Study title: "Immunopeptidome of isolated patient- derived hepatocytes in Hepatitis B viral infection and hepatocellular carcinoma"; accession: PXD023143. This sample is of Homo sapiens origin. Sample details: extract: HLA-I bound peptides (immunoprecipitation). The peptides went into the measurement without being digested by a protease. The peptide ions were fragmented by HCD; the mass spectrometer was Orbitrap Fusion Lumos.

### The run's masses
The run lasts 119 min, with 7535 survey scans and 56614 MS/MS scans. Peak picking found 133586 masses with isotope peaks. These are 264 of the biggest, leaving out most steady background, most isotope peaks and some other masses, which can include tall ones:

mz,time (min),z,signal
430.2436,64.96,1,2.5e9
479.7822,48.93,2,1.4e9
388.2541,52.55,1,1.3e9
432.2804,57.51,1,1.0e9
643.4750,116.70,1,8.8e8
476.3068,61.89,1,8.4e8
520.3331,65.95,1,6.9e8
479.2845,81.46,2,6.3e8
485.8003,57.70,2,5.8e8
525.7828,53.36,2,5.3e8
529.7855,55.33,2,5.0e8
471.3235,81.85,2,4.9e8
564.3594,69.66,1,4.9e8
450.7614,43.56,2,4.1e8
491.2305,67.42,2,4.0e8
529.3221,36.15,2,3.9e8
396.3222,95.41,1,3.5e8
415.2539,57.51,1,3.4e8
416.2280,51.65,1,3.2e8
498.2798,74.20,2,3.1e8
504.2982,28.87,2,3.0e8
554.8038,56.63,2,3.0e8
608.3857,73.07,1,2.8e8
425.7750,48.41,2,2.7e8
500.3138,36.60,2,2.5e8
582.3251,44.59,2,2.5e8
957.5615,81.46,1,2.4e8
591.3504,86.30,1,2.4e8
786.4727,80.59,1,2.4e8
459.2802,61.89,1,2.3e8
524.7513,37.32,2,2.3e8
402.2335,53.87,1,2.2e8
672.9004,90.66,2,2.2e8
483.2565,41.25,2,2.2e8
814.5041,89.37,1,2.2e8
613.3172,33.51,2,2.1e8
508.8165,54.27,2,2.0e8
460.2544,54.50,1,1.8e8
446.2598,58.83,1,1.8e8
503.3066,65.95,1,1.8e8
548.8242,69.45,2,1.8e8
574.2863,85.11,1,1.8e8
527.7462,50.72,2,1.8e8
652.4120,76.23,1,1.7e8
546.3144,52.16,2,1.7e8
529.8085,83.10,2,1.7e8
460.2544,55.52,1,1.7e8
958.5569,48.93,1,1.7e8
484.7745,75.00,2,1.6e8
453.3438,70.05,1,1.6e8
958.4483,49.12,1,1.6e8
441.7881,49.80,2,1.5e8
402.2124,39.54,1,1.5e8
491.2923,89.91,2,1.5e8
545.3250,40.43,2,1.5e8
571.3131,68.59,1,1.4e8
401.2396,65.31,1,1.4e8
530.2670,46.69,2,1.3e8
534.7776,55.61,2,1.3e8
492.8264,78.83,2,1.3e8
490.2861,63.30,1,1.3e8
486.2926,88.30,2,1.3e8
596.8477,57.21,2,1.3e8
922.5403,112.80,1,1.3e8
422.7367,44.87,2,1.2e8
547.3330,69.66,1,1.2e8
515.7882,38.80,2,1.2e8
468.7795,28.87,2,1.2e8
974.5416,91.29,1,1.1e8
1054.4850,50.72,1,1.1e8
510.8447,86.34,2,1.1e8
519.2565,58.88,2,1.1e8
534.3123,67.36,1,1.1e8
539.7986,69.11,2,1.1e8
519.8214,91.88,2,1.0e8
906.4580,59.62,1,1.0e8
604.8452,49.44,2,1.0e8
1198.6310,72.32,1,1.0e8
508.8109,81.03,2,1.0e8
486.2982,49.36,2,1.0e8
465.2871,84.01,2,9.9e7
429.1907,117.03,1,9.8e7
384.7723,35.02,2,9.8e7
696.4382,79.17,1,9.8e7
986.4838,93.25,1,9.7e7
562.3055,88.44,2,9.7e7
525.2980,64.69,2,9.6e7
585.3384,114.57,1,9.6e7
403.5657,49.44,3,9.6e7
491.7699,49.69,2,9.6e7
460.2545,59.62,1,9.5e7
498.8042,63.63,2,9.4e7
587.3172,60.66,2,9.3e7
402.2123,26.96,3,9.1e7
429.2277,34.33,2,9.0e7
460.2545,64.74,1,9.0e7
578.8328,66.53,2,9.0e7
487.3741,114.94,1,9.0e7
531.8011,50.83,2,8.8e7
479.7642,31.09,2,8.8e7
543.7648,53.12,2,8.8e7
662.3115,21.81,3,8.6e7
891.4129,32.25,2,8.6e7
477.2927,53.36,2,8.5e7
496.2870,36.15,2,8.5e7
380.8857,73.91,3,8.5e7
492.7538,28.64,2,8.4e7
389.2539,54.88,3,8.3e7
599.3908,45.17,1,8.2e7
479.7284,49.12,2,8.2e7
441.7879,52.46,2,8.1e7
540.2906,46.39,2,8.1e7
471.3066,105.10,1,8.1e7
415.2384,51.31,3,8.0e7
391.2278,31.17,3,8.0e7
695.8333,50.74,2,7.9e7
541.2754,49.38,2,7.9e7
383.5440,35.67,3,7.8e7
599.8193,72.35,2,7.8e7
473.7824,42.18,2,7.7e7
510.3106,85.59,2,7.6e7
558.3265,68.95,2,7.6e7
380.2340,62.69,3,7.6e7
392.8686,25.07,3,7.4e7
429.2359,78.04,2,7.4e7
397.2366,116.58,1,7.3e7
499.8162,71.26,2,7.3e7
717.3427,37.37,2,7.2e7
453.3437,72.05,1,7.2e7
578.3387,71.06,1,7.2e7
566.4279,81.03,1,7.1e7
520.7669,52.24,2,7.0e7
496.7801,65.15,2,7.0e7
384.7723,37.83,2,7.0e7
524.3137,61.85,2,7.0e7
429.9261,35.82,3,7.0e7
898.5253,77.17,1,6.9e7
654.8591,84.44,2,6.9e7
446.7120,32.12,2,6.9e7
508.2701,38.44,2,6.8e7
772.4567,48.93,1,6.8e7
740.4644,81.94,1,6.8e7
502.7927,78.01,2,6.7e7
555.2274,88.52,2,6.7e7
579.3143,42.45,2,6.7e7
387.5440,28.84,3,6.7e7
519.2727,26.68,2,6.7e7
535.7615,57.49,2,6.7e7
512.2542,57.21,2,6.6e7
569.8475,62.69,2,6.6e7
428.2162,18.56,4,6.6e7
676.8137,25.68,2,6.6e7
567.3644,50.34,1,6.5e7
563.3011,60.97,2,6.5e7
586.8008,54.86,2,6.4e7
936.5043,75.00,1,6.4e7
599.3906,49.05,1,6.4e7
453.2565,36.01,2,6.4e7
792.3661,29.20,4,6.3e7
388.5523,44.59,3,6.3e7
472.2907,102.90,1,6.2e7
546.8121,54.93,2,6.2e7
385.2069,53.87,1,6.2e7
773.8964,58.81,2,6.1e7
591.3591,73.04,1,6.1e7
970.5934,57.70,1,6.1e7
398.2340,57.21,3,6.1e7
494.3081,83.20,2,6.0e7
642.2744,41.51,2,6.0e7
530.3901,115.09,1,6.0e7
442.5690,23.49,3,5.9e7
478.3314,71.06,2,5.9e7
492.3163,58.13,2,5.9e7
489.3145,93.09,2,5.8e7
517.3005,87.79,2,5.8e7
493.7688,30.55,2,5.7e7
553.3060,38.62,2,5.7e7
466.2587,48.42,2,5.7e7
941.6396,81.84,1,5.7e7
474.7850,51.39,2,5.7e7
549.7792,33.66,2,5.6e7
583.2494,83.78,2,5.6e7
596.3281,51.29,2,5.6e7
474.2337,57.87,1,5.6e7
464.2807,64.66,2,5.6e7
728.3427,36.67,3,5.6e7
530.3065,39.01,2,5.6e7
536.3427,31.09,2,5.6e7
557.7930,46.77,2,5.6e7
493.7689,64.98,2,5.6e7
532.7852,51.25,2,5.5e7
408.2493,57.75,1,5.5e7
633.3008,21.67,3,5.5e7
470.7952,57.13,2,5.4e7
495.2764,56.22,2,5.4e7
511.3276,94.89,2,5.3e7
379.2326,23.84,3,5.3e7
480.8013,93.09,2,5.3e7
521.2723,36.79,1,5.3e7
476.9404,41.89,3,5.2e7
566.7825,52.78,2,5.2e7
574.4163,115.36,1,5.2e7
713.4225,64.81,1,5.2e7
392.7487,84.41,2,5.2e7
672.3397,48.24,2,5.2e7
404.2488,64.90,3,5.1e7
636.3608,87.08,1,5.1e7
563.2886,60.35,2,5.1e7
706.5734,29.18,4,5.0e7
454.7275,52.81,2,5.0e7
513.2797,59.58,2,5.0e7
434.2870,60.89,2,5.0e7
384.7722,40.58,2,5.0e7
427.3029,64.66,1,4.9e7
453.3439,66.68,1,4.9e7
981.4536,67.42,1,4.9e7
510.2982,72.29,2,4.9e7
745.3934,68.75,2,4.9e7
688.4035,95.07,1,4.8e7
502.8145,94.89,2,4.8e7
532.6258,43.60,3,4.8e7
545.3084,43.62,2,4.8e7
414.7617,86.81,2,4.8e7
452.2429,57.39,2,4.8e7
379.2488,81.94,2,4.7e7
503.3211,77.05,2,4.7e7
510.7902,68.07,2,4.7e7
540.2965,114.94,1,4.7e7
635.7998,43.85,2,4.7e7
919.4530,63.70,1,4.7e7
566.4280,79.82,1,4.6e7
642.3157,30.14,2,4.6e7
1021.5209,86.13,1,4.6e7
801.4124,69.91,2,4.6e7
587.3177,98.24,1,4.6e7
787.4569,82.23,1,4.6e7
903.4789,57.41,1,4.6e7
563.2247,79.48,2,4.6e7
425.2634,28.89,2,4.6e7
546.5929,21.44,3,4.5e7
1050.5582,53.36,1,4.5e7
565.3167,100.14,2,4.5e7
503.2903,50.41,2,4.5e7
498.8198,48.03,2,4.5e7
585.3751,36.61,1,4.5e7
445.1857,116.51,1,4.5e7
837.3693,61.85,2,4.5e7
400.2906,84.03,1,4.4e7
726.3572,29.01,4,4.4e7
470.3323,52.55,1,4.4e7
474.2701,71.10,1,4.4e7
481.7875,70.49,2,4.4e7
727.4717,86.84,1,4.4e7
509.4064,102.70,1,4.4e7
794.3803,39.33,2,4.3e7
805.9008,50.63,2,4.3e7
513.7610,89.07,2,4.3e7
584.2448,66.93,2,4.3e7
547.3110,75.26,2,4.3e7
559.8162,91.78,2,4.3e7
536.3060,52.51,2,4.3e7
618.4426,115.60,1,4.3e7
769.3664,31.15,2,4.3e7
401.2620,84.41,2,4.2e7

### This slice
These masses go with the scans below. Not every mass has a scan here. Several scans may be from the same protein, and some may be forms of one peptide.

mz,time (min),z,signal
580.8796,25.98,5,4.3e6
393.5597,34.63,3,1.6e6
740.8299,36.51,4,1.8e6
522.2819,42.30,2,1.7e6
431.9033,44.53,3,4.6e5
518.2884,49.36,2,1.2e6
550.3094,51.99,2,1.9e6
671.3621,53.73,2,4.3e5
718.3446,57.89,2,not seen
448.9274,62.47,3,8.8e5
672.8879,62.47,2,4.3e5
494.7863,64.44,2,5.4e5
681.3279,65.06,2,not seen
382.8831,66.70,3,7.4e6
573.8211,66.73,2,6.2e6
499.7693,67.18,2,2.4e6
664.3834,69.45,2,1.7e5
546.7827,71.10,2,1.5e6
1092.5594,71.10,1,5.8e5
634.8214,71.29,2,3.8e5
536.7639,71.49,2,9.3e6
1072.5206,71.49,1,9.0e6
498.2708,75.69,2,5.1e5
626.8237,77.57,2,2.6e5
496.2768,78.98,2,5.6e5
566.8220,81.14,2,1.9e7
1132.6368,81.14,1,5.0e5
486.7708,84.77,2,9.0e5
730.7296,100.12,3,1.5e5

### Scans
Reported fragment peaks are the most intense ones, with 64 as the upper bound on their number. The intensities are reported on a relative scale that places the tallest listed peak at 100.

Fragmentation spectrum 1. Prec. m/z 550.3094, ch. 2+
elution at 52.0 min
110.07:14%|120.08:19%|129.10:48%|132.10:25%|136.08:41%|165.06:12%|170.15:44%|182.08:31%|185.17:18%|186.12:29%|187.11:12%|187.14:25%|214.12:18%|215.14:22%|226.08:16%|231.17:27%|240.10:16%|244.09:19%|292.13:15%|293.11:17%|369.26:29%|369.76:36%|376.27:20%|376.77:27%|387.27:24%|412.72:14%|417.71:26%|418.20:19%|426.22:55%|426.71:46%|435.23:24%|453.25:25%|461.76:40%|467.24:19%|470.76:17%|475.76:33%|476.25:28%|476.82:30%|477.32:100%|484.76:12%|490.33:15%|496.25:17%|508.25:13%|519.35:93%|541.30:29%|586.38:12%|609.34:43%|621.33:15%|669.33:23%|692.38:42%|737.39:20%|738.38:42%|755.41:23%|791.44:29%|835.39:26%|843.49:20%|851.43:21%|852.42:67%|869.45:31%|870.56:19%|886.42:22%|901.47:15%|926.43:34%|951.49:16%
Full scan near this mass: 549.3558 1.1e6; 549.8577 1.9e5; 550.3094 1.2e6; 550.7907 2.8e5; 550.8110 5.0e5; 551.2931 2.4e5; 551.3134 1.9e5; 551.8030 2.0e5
Candidate: QQKQIENVL, 0.99
From: Eukaryotic translation initiation factor 2 subunit 2 (EIF2S2, P20042)
Ion assignments:
y1 132.10
y2 231.17
y7 843.49
b6 755.41
b7 869.45
b7++ 435.23
b8++ 484.76
b2-NH3 240.10
b4-NH3 496.25
b5-NH3 609.34
b6-H2O 737.39
b6-NH3 738.38
b7-H2O 851.43
b7-NH3 852.42
b7-H2O++ 426.22
b7-NH3++ 426.71
b8-NH3 951.49
b8-H2O++ 475.76
b8-NH3++ 476.25
precursor-H2O++ 541.30

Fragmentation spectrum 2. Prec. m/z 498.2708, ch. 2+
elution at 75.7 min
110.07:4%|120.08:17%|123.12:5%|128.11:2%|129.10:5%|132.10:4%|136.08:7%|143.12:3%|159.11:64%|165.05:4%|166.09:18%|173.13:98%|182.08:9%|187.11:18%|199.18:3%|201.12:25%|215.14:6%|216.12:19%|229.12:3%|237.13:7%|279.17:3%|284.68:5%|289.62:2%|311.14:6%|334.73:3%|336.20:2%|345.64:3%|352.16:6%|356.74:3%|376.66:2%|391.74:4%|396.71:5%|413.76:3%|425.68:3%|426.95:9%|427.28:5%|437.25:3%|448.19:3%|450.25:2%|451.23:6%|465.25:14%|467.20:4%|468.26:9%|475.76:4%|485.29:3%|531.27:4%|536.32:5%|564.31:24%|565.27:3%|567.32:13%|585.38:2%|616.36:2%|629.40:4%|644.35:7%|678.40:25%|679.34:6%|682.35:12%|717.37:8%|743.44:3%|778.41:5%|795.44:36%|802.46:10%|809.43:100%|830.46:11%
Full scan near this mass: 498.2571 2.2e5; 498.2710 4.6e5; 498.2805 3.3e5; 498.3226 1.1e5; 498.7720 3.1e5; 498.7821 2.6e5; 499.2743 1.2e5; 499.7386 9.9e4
Candidate: SVMGRVSLF, 0.99
From: Retinol dehydrogenase 16 (RDH16, O75452)
Ion assignments:
y1 166.09
y2 279.17
y6 678.40
y7 809.43
b2 187.11
b5 531.27
b7 717.37
b8 830.46
y7-NH3++ 396.71
a2 159.11
a8 802.46
immonium F 120.08
Probable second peptide in the scan: SILDVHVNV (2+), giving b2 201.12, y4 468.26, y5 567.32, y6 682.35, y7 795.44

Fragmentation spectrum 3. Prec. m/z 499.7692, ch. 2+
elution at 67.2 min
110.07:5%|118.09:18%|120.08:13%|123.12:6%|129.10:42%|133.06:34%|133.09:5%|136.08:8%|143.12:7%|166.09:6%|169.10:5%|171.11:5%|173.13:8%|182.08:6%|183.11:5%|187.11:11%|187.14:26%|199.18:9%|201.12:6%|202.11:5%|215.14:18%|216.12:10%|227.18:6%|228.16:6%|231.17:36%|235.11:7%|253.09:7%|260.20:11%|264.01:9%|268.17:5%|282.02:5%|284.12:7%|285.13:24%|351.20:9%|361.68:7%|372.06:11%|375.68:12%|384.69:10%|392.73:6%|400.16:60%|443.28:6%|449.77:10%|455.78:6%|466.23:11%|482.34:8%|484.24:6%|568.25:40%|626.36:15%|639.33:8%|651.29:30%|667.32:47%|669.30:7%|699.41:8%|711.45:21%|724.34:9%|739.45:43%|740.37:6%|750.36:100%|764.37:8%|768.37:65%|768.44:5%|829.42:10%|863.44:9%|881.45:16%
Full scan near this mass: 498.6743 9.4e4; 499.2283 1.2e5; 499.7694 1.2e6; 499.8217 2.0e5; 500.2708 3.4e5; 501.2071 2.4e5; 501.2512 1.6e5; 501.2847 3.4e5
Candidate: FHDPAVTLV, 0.99
From: Pantetheinase (VNN1, O95497)
Ion assignments:
y1 118.09
y2 231.17
b2 285.13
b3 400.16
b5 568.25
b6 667.32
b7 768.37
b7++ 384.69
b8 881.45
b7-H2O 750.36
b7-H2O++ 375.68
b8-H2O 863.44
a6 639.33
a7 740.37
int. AV-CO 143.12
int. PA 169.10
int. AV 171.11
int. VT-CO 173.13
int. VT-H2O 183.11
int. TL-CO 187.14
int. VT 201.12
int. TL 215.14
int. HD 253.09
int. PAV 268.17
int. DPA 284.12
immonium H 110.07
immonium F 120.08

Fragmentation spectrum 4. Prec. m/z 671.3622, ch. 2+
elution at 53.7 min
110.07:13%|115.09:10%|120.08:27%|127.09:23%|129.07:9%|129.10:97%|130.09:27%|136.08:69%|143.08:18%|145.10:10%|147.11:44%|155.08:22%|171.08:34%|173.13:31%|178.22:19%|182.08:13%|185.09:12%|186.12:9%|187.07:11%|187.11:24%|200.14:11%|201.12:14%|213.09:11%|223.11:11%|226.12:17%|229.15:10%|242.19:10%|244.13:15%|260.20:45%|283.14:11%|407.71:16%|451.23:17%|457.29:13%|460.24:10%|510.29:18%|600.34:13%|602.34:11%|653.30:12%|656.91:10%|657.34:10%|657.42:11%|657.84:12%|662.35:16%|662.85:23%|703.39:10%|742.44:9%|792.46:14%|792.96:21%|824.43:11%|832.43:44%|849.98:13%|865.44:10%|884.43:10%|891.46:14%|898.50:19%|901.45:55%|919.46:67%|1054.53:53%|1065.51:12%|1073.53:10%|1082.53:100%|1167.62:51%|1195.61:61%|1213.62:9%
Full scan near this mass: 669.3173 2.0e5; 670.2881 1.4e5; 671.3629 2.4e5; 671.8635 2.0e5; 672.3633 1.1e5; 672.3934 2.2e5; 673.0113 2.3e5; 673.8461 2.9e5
Candidate: RIFANTESYLK, 0.99
From: Nuclear cap-binding protein subunit 1 (NCBP1, Q09161)
Ion assignments:
y1 147.11
y2 260.20
y4 510.29
b5 602.34
b6 703.39
b7 832.43
b8 919.46
b8++ 460.24
b9 1082.53
b10 1195.61
y1-H2O 129.10
y1-NH3 130.09
y2-H2O 242.19
b7-H2O++ 407.71
b8-H2O 901.45
b8-H2O++ 451.23
b9-NH3 1065.51
a8 891.46
a9 1054.53
a10 1167.62
precursor-H2O++ 662.35
precursor-NH3++ 662.85
immonium F 120.08
immonium Y 136.08

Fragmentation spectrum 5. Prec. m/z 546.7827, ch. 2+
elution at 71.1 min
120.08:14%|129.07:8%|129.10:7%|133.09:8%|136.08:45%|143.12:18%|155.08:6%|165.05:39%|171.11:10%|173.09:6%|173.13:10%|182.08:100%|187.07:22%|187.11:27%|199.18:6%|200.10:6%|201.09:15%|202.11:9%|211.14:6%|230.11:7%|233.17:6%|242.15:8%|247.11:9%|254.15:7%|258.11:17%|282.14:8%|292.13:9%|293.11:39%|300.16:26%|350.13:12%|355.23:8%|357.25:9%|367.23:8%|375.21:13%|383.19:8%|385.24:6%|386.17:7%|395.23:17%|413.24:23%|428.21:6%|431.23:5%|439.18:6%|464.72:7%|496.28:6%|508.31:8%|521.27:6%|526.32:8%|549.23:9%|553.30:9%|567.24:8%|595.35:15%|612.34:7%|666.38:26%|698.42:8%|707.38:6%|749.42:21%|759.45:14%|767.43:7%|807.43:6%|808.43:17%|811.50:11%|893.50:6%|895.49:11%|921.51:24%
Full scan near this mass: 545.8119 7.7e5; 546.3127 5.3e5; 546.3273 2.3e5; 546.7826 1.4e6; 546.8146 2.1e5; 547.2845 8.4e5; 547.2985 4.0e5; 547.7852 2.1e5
Candidate: EAVLIQAGEY, 0.99
From: Coagulation factor XIII A chain (F13A1, P00488)
Ion assignments:
y1 182.08
y4 439.18
y5 567.24
b2 201.09
b3 300.16
b4 413.24
b5 526.32
y2-H2O 293.11
y3-H2O 350.13
y5-H2O 549.23
b3-H2O 282.14
b4-H2O 395.23
b5-H2O 508.31
a2 173.09
a4 385.24
int. AGE 258.11
int. LIQ 355.23
int. QAGE 386.17
immonium Y 136.08

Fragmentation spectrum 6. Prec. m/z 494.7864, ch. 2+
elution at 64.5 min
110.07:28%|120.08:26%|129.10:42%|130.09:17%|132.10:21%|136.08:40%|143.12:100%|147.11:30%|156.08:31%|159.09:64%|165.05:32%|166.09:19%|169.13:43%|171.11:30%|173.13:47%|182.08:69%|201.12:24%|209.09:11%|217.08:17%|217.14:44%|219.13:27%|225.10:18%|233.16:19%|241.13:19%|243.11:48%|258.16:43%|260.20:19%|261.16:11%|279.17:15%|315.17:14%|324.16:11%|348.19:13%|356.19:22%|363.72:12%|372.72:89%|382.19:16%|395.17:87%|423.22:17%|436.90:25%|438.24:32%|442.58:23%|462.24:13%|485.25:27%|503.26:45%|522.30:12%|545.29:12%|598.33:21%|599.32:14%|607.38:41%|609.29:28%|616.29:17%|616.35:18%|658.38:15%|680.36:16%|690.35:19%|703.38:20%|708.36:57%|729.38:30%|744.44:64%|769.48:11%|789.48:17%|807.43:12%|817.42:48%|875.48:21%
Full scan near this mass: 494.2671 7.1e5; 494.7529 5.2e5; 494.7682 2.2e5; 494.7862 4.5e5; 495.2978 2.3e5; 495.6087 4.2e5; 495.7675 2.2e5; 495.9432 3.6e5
Candidate: LMHSFILK, 0.99
From: Dynein light chain roadblock-type 1 (DYNLRB1, Q9NP97)
Ion assignments:
y1 147.11
y2 260.20
y5 607.38
y6 744.44
y6++ 372.72
y7 875.48
y7++ 438.24
b3 382.19
b5 616.29
b6 729.38
y1-H2O 129.10
y1-NH3 130.09
y6-H2O++ 363.72
a2 217.14
int. SFI 348.19
int. HSFI 485.25
immonium H 110.07
immonium F 120.08

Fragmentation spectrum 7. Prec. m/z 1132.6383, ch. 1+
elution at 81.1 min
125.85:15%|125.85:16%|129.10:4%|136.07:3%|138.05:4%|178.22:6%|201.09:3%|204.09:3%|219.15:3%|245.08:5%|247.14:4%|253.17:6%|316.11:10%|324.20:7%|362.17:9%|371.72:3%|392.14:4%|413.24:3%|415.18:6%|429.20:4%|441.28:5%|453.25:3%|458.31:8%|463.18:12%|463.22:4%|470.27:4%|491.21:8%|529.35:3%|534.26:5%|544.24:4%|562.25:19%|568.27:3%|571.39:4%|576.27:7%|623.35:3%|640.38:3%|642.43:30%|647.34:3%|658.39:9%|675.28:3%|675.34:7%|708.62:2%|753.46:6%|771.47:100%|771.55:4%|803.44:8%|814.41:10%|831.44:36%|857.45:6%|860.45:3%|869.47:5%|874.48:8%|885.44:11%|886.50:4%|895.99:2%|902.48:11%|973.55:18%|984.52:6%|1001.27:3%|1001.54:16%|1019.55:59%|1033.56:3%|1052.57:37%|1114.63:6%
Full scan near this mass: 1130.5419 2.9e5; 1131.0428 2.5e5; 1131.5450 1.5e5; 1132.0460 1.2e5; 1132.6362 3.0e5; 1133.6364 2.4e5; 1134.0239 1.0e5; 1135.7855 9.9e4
Candidate: VFDEAIRAVL, 0.99
From: Ras-related C3 botulinum toxin substrate 1 (RAC1, P63000) (or a close relative)
Ion assignments:
y4 458.31
y5 571.39
y6 642.43
y7 771.47
y8 886.50
y9 1033.56
b2 247.14
b3 362.17
b4 491.21
b5 562.25
b6 675.34
b7 831.44
b8 902.48
b9 1001.54
y7-H2O 753.46
y8-NH3 869.47
b5-H2O 544.24
b7-NH3 814.41
b8-NH3 885.44
b9-NH3 984.52
a2 219.15
a4 463.22
a5 534.26
a6 647.34
a7 803.44
a8 874.48
a9 973.55
precursor-H2O 1114.63
int. EA 201.09
int. DE 245.08
int. DEA 316.11
int. FDE 392.14
int. DEAI 429.20
int. FDEA 463.18
int. EAIR 470.27

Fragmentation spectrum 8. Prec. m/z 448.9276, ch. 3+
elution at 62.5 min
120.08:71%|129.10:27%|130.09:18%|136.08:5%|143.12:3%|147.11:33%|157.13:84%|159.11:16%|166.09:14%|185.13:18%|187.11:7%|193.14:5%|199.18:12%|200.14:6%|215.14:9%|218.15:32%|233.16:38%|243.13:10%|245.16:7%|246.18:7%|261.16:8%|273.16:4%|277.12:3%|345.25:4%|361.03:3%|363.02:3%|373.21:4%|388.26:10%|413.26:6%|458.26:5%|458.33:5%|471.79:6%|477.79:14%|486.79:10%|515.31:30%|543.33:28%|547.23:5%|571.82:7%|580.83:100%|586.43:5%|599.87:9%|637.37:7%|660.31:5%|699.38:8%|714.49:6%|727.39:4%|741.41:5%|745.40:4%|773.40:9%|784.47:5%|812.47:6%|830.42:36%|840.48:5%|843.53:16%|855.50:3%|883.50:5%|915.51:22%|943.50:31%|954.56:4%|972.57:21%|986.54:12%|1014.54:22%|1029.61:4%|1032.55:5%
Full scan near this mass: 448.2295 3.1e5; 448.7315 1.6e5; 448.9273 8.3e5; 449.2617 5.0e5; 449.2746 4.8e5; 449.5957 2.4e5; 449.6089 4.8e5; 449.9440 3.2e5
Candidate: AIMSGRDLIGIAK, 0.99
From: Probable ATP-dependent RNA helicase DDX46 (DDX46, Q7L014)
Ion assignments:
y1 147.11
y2 218.15
y4 388.26
y9++ 471.79
y10 1029.61
y10++ 515.31
y11++ 580.83
y12++ 637.37
b2 185.13
b10 1014.54
y1-H2O 129.10
y1-NH3 130.09
y2-H2O 200.14
y11-H2O++ 571.82
a2 157.13
a10 986.54

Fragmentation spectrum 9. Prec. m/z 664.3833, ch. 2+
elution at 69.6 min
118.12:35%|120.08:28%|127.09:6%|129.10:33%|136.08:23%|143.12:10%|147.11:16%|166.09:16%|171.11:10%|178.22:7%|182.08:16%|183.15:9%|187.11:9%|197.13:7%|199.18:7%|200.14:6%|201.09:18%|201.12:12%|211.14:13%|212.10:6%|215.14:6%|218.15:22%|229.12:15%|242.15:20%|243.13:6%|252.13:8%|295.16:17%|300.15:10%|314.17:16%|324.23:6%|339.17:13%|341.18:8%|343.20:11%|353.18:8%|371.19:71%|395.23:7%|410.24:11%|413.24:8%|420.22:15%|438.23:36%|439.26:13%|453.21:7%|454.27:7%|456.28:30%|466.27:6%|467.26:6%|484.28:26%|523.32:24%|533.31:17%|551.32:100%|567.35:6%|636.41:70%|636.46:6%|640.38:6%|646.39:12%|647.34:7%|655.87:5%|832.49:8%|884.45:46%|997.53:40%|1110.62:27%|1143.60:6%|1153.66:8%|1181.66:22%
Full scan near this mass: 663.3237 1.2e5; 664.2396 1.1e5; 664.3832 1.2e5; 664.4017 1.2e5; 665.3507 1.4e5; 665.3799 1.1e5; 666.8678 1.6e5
Candidate: unknown

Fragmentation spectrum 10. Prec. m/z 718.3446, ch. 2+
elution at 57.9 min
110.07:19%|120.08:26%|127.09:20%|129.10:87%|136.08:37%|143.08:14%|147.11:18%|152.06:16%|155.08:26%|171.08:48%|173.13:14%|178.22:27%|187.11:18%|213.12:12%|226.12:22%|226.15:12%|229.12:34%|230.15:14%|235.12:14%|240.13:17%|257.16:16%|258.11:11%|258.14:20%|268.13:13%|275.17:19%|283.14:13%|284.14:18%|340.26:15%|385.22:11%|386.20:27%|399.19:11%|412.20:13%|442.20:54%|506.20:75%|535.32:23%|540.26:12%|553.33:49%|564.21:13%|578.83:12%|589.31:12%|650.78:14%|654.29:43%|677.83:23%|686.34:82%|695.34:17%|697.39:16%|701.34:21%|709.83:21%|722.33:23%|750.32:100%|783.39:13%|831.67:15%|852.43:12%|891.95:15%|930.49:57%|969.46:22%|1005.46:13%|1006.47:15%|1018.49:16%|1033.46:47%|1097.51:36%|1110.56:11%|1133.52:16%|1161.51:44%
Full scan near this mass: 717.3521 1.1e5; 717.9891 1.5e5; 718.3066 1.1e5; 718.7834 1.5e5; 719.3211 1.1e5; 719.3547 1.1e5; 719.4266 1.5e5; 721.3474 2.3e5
Candidate: RSM(+15.99)DPFPWQQK, 0.98
From: LIM domain kinase 2 (LIMK2, P53671)
Ion assignments:
y1 147.11
y2 275.17
y4 589.31
y7 930.49
b4 506.20
b6 750.32
b8 1033.46
b9 1161.51
y1-H2O 129.10
y2-H2O 257.16
y2-NH3 258.14
y3-H2O 385.22
y3-NH3 386.20
b4-CH4SO 442.20
b8-CH4SO 969.46
b9-CH4SO 1097.51
a6 722.33
a8 1005.46
a9 1133.52
precursor-CH4SO++ 686.34
precursor-NH3++ 709.83
int. PWQ 412.20
int. PWQQ 540.26
immonium F 120.08
a8 isotope 1006.47

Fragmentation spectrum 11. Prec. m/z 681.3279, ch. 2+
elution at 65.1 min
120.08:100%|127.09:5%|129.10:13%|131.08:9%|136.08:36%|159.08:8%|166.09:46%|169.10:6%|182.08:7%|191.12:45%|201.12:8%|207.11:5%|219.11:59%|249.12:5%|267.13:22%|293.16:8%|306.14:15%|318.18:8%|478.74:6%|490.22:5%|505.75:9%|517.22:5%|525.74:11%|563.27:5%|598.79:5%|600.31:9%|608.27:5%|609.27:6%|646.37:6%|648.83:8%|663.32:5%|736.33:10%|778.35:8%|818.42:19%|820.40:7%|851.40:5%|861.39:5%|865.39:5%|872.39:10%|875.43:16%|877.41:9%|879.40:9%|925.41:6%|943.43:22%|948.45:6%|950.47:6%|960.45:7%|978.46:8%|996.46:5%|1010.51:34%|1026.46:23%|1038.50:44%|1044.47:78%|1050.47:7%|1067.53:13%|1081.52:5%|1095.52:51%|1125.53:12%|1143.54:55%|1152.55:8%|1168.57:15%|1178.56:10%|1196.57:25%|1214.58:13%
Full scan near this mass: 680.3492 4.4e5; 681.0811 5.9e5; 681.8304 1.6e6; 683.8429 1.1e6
Candidate: FAVTARGDGYGTF, 0.99
From: APOBEC1 complementation factor (A1CF, Q9NQ94)
Ion assignments:
y1 166.09
y2 267.13
y8 872.39
y9 943.43
y10 1044.47
y11 1143.54
y12 1214.58
b2 219.11
b3 318.18
b6 646.37
b8 818.42
b9 875.43
b10 1038.50
b11 1095.52
b12 1196.57
b12++ 598.79
y2-H2O 249.12
y3-H2O 306.14
y9-H2O 925.41
y10-H2O 1026.46
y11-H2O 1125.53
y11-H2O++ 563.27
b12-H2O 1178.56
a2 191.12
a10 1010.51
a11 1067.53
a12 1168.57
int. GT-CO 131.08
int. GT 159.08
int. VT 201.12
immonium F 120.08
immonium Y 136.08

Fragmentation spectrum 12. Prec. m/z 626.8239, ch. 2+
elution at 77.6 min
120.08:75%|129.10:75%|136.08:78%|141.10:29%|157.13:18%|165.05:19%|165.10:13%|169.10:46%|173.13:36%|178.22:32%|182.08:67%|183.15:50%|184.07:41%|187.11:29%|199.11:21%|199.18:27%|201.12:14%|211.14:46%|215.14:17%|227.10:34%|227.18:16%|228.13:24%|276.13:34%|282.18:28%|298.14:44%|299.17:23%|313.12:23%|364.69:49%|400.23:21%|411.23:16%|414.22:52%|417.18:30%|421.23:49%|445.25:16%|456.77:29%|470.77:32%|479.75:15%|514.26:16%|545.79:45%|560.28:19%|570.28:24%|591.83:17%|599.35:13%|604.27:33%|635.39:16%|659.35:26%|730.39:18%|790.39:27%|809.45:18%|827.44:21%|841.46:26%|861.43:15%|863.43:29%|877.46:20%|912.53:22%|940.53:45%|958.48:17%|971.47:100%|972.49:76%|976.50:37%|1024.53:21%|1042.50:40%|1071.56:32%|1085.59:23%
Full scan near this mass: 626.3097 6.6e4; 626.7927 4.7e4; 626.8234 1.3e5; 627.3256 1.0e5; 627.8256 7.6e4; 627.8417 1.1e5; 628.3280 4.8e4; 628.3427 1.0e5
Candidate: LPAPPHIDVMY, 0.99
From: Nuclear cap-binding protein subunit 1 (NCBP1, Q09161)
Ion assignments:
y1 182.08
y2 313.12
y8 971.47
y9 1042.50
y10++ 570.28
b2 211.14
b3 282.18
b8 841.46
b8++ 421.23
b9 940.53
b9++ 470.77
b10 1071.56
a2 183.15
a9 912.53
int. PPHID 560.28
int. PPHIDV 659.35
immonium Y 136.08

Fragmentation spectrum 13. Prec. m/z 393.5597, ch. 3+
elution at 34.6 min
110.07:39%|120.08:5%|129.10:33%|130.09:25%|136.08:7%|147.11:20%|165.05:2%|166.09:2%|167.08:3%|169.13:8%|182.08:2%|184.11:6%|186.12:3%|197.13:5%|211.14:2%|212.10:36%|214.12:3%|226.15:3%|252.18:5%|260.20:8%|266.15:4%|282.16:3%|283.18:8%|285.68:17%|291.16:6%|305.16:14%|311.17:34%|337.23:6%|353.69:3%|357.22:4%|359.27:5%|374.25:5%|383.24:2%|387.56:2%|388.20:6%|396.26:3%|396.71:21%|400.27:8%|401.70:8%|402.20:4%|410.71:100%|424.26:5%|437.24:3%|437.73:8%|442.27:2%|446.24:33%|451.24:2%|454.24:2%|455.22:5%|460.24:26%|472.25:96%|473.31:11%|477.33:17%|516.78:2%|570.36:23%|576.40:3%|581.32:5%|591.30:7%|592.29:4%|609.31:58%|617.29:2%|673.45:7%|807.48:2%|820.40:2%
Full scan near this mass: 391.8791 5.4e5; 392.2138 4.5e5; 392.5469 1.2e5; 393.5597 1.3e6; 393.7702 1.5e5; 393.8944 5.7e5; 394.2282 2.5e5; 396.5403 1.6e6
Candidate: RSLDHPNVLK, 0.99
From: LIM domain kinase 2 (LIMK2, P53671)
Ion assignments:
y1 147.11
y2 260.20
y3 359.27
y4 473.31
y5 570.36
y5++ 285.68
b3 357.22
b4 472.25
b5 609.31
b5++ 305.16
b6++ 353.69
b7 820.40
b7++ 410.71
b8++ 460.24
b9++ 516.78
y1-H2O 129.10
y1-NH3 130.09
b4-H2O 454.24
b4-NH3 455.22
b5-H2O 591.30
b5-NH3 592.29
b7-H2O++ 401.70
b7-NH3++ 402.20
b8-H2O++ 451.24
a5 581.32
precursor-H2O+++ 387.56
int. PN-CO 184.11
int. NV-CO 186.12
int. PN 212.10
int. NV 214.12
int. PNV 311.17
int. PNVL 424.26
immonium H 110.07

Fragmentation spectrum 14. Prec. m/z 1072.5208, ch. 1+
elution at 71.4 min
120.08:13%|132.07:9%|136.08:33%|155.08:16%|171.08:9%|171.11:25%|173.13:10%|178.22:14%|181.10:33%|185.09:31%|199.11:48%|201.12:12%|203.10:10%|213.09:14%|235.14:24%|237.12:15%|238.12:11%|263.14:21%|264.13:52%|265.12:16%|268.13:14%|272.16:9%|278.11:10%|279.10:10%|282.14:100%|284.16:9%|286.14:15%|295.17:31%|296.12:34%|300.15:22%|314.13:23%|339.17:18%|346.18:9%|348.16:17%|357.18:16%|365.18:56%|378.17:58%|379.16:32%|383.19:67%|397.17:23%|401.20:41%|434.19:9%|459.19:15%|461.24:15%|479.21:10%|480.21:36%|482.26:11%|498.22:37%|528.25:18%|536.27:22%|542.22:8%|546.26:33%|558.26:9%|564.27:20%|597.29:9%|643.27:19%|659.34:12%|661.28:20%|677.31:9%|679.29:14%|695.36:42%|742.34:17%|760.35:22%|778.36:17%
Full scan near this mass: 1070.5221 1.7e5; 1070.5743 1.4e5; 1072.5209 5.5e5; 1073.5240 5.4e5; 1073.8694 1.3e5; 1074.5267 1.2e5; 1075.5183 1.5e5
Candidate: VYDPTTTYL, 0.99
From: APOBEC1 complementation factor (A1CF, Q9NQ94)
Ion assignments:
y2 295.17
y6 695.36
b2 263.14
b3 378.17
b7 778.36
b5-H2O 558.26
b7-H2O 760.35
a2 235.14
immonium Y 136.08

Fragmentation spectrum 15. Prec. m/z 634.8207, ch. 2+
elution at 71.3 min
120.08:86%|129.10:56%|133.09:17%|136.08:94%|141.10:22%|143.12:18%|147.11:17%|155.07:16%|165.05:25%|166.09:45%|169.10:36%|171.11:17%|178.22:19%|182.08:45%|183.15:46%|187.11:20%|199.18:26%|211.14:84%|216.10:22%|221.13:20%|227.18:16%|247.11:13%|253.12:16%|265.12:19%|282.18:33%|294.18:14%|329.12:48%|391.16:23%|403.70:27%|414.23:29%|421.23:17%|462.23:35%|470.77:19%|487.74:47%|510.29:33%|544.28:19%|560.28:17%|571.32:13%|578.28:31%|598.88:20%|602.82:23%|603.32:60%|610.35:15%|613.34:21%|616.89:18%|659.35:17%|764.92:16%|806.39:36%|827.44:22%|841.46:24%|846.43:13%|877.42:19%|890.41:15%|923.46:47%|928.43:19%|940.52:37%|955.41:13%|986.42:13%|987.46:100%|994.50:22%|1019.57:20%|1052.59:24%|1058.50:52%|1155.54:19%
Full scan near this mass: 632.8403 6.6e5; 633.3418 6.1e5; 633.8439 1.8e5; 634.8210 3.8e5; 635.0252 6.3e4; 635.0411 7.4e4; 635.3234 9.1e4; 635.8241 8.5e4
Against scan 12, this peptide measures about 15.99 Da heavier. Recurring here: scan 12's b2, b3, b8, b8++, b9, b9++ and y1. Moved by the same mass, divided by the ion's charge: scan 12's y2 to 329.12, y8 to 987.46, y9 to 1058.50, y10++ to 578.28.
Candidate: LPAPPHIDVM(+15.99)Y, 0.99
From: Nuclear cap-binding protein subunit 1 (NCBP1, Q09161)
Ion assignments:
y1 182.08
y2 329.12
y7 890.41
y8 987.46
y9 1058.50
y10 1155.54
y10++ 578.28
b2 211.14
b3 282.18
b6 613.34
b8 841.46
b8++ 421.23
b9 940.52
b9++ 470.77
b10++ 544.28
y2-CH4SO 265.12
y8-CH4SO 923.46
y9-CH4SO 994.50
a2 183.15
precursor-CH4SO++ 602.82
int. PPHID 560.28
int. PPHIDV 659.35
immonium Y 136.08

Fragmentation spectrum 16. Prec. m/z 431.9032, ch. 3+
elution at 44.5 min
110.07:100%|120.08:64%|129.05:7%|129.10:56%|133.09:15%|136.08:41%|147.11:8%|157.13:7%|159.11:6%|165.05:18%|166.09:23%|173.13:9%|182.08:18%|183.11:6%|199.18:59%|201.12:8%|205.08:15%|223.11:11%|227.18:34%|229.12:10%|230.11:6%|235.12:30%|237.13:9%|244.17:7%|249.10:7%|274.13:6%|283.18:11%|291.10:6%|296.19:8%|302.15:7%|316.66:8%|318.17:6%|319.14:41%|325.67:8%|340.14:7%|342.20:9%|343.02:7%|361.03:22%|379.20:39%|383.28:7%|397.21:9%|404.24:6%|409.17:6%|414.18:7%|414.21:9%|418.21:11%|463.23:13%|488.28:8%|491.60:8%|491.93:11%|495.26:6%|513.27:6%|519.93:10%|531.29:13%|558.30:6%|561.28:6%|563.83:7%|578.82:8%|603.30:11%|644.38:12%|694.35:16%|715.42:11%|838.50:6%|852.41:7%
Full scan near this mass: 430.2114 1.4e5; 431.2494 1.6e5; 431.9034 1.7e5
Candidate: HPSEKALIVHY, 0.99
From: Kinesin-associated protein 3 (KIFAP3, Q92845)
Ion assignments:
y1 182.08
y2 319.14
y3 418.21
y4 531.29
y5 644.38
y6 715.42
y10++ 578.82
b2 235.12
b6++ 325.67
b9++ 488.28
b5-H2O 561.28
b6-H2O++ 316.66
int. PSEKA 513.27
immonium H 110.07
immonium Y 136.08

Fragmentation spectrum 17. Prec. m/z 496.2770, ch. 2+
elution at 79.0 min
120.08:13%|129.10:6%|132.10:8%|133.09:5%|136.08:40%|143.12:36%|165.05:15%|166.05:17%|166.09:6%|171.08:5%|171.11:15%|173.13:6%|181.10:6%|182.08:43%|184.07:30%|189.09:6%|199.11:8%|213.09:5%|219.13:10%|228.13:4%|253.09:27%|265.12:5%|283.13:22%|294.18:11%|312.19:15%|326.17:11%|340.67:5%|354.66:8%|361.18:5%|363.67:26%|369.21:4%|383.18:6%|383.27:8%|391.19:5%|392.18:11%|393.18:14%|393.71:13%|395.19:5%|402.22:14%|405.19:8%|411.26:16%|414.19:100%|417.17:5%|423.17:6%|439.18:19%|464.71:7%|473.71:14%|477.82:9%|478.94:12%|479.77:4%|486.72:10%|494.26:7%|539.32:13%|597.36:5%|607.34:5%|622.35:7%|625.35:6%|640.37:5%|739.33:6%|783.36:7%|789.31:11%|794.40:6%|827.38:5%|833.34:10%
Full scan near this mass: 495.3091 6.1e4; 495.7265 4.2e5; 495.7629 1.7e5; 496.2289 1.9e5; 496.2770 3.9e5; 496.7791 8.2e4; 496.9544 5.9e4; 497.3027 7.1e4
Candidate: GLPTLVQTY, 0.98
From: Granulocyte colony-stimulating factor receptor (CSF3R, Q99062)
Ion assignments:
y1 182.08
y2 283.13
b2 171.11
b4 369.21
y2-H2O 265.12
y3-H2O 393.18
a2 143.12
int. LPT-H2O 294.18
int. LPT 312.19
int. PTLV 411.26
int. PTLVQ 539.32
int. PTLVQT 640.37
immonium Y 136.08

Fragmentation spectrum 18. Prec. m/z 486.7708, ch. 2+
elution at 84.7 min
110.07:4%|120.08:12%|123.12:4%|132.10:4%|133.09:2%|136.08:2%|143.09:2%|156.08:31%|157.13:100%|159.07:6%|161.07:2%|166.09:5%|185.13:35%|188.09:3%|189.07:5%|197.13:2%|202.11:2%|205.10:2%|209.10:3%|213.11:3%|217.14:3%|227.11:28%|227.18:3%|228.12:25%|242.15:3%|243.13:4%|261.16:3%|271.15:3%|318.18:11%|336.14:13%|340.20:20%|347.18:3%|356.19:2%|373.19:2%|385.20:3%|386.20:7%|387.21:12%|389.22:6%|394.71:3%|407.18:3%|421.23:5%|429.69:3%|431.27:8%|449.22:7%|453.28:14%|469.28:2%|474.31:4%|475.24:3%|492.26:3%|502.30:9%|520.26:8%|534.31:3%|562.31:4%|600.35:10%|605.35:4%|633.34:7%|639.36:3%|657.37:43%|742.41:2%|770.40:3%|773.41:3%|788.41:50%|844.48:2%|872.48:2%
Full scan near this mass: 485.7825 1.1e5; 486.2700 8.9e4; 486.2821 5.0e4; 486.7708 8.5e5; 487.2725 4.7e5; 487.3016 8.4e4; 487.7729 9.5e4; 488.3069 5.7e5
Candidate: AIMGFILAH, 0.99
From: Amine oxidase [flavin-containing] B (MAOB, P27338)
Ion assignments:
y1 156.08
y2 227.11
y3 340.20
y4 453.28
y5 600.35
y6 657.37
y7 788.41
y7++ 394.71
b2 185.13
b4 373.19
b5 520.26
b6 633.34
y2-H2O 209.10
a2 157.13
a5 492.26
a6 605.35
int. MG-CO 161.07
int. MG 189.07
int. GF 205.10
int. IL 227.18
int. FI 261.16
int. GFI 318.18
int. MGF 336.14
int. GFIL 431.27
int. IMGF 449.22
immonium H 110.07
immonium F 120.08

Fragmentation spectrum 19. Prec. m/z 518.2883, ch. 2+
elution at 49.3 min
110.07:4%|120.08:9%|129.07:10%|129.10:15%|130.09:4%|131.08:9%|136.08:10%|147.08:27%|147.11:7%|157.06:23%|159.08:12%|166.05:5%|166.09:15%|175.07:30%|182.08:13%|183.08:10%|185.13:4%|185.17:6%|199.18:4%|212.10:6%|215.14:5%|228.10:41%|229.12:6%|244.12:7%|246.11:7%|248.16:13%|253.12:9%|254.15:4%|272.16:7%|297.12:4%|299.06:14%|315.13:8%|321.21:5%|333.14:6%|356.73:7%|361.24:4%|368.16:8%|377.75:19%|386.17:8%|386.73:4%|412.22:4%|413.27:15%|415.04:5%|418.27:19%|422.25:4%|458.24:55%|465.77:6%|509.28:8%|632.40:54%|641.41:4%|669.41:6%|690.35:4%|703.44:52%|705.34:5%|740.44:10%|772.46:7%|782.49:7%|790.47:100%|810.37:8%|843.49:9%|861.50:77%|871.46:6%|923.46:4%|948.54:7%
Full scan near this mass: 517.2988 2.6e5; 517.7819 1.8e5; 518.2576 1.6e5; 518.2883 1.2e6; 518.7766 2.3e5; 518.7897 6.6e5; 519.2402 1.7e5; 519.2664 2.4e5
Candidate: SSASALTGLTK, 0.99
From: Integrator complex subunit 1 (INTS1, Q8N201)
Ion assignments:
y1 147.11
y2 248.16
y3 361.24
y4 418.27
y6 632.40
y7 703.44
y8 790.47
y9 861.50
y10 948.54
b2 175.07
b3 246.11
b4 333.14
y1-H2O 129.10
y1-NH3 130.09
y8-H2O 772.46
y8-H2O++ 386.73
y9-H2O 843.49
y9-H2O++ 422.25
y10-H2O++ 465.77
b2-H2O 157.06
b3-H2O 228.10
b4-H2O 315.13
b5-H2O 386.17
a2 147.08
precursor-H2O++ 509.28
int. SA-CO 131.08
int. SA 159.08
int. AL 185.13
int. LT 215.14
int. SAL-H2O 254.15
int. SAL 272.16

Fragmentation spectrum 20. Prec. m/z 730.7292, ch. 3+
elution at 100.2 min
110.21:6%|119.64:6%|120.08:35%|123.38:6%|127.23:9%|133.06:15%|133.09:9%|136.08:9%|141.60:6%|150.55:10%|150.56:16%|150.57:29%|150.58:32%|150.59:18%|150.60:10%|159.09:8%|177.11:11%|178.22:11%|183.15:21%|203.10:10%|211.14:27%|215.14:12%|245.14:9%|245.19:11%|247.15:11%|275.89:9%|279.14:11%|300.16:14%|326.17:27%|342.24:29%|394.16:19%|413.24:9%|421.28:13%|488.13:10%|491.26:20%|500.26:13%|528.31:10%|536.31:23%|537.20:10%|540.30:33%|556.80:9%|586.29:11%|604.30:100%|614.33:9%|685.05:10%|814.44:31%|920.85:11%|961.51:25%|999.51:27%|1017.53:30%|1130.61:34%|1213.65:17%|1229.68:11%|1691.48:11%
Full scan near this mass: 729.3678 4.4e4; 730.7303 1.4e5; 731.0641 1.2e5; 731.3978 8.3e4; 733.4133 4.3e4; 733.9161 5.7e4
Candidate: TTIAAEKNSTIVFPLPIDM(+15.99)L, 0.90
From: Stomatin (STOM, P27105)
Ion assignments:
y2 279.14
y3 394.16
y5 604.30
y7 814.44
y8 961.51
b2 203.10
b10 1017.53
b11 1130.61
b12 1229.68
y2-CH4SO 215.14
y5-CH4SO 540.30
y5-H2O 586.29
b10-H2O 999.51
b10-H2O++ 500.26
b11-H2O++ 556.80
int. PID 326.17
int. PLPI 421.28
int. PLPID 536.31
immonium F 120.08

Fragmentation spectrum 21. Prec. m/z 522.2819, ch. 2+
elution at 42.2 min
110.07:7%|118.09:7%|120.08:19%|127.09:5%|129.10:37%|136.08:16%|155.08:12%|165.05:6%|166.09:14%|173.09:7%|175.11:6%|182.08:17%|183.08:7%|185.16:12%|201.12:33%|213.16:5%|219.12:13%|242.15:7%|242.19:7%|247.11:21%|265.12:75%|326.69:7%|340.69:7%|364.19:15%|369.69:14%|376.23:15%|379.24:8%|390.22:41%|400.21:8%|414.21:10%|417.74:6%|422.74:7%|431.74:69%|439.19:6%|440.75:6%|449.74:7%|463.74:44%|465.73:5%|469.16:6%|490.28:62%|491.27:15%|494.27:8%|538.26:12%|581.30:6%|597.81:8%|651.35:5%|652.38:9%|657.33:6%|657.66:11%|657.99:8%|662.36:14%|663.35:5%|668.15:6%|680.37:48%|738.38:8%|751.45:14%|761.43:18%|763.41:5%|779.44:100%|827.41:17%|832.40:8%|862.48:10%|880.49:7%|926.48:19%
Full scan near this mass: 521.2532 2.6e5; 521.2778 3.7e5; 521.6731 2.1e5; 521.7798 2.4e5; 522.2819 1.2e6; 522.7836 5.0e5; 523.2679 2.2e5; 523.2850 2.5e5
Candidate: KLHDSVVM(+15.99)V, 0.99
From: Adipose-secreted signaling protein (ADISSP, Q9GZN8)
Ion assignments:
y1 118.09
y2 265.12
y3 364.19
b2 242.19
b3 379.24
b4 494.27
b5 581.30
b6 680.37
b6++ 340.69
b7 779.44
b7++ 390.22
b8 926.48
b8++ 463.74
y2-CH4SO 201.12
y2-H2O 247.11
y7-CH4SO 738.38
b6-H2O 662.36
b7-H2O 761.43
b8-CH4SO 862.48
a6 652.38
a7 751.45
precursor-CH4SO++ 490.28
int. HDSV 439.19
immonium H 110.07

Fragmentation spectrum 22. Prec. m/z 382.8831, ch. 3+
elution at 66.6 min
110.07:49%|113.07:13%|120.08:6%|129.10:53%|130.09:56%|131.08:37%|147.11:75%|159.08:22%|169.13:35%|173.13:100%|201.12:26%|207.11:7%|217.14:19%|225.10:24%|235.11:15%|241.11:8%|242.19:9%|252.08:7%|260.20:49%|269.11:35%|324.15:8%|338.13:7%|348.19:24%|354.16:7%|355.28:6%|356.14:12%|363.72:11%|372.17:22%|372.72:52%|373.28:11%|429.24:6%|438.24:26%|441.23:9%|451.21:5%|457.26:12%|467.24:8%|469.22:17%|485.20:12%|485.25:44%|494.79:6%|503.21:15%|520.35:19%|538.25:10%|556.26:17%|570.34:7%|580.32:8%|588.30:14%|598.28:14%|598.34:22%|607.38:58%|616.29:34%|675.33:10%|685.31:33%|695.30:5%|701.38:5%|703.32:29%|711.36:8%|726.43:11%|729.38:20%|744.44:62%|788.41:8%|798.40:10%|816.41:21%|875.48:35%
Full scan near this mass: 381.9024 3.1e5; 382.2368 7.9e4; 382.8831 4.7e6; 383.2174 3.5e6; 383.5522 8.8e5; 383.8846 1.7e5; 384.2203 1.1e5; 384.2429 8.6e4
Compared with scan 6, the neutral mass is about 158.07 Da heavier. Recurring here: scan 6's y1, y2, y5, y6, y6++, y7 and y7++.
Candidate: ASLMHSFILK, 0.99
From: Dynein light chain roadblock-type 1 (DYNLRB1, Q9NP97)
Ion assignments:
y1 147.11
y2 260.20
y3 373.28
y4 520.35
y5 607.38
y6 744.44
y6++ 372.72
y7 875.48
y7++ 438.24
y8++ 494.79
b2 159.08
y1-H2O 129.10
y1-NH3 130.09
y2-H2O 242.19
y6-H2O 726.43
y6-H2O++ 363.72
y7-H2O++ 429.24
a2 131.08
int. SL-CO 173.13
int. SL 201.12
int. SF-CO 207.11
int. HS 225.10
int. SF 235.11
int. MH-CO 241.11
int. MH 269.11
int. MHS-H2O 338.13
int. SFI 348.19
int. HSF-H2O 354.16
int. MHS 356.14
int. HSF 372.17
int. SLMH 469.22
int. HSFI 485.25
int. MHSF 503.21
immonium H 110.07
immonium F 120.08

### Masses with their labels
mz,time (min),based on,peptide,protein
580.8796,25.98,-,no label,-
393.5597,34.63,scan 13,RSLDHPNVLK,LIMK2
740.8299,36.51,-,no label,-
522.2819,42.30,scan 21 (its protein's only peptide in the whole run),KLHDSVVM(+15.99)V,ADISSP (rests on one peptide)
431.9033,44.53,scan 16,HPSEKALIVHY,KIFAP3
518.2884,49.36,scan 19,SSASALTGLTK,INTS1
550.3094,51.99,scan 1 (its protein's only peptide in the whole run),QQKQIENVL,EIF2S2 (rests on one peptide)
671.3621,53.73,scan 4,RIFANTESYLK,NCBP1
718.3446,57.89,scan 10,RSM(+15.99)DPFPWQQK,LIMK2
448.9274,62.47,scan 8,AIMSGRDLIGIAK,DDX46
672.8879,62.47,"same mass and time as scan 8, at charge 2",AIMSGRDLIGIAK,DDX46
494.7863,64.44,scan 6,LMHSFILK,DYNLRB1
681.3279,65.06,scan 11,FAVTARGDGYGTF,A1CF
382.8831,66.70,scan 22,ASLMHSFILK,DYNLRB1
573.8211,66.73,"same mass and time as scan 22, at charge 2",ASLMHSFILK,DYNLRB1
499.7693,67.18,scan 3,FHDPAVTLV,VNN1
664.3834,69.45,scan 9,no label,-
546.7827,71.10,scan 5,EAVLIQAGEY,F13A1
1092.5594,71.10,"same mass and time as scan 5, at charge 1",EAVLIQAGEY,F13A1
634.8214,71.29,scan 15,LPAPPHIDVM(+15.99)Y,NCBP1
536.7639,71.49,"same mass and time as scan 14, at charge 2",VYDPTTTYL,A1CF
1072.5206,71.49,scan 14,VYDPTTTYL,A1CF
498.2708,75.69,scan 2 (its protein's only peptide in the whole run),SVMGRVSLF,RDH16 (rests on one peptide)
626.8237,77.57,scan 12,LPAPPHIDVMY,NCBP1
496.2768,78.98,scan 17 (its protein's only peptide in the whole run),GLPTLVQTY,CSF3R (rests on one peptide)
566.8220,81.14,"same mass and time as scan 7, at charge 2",VFDEAIRAVL,RAC1 (or a close relative)
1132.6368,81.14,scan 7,VFDEAIRAVL,RAC1 (or a close relative)
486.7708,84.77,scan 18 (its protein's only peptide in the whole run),AIMGFILAH,MAOB (rests on one peptide)
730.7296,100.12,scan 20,TTIAAEKNSTIVFPLPIDM(+15.99)L,STOM

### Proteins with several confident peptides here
- Scans 4, 12 and 15: 2 peptides of Nuclear cap-binding protein subunit 1 (NCBP1, Q09161). These scans cover residues 194-204 and 362-372 of its 790 residues.
- Scans 6 and 22: 2 peptides of Dynein light chain roadblock-type 1 (DYNLRB1, Q9NP97). These scans cover residues 43-52 of its 96 residues.
- Scans 10 and 13: 2 peptides of LIM domain kinase 2 (LIMK2, P53671). These scans cover residues 381-390 and 418-428 of its 638 residues.
- Scans 11 and 14: 2 peptides of APOBEC1 complementation factor (A1CF, Q9NQ94). These scans cover residues 334-342 and 582-594 of its 594 residues.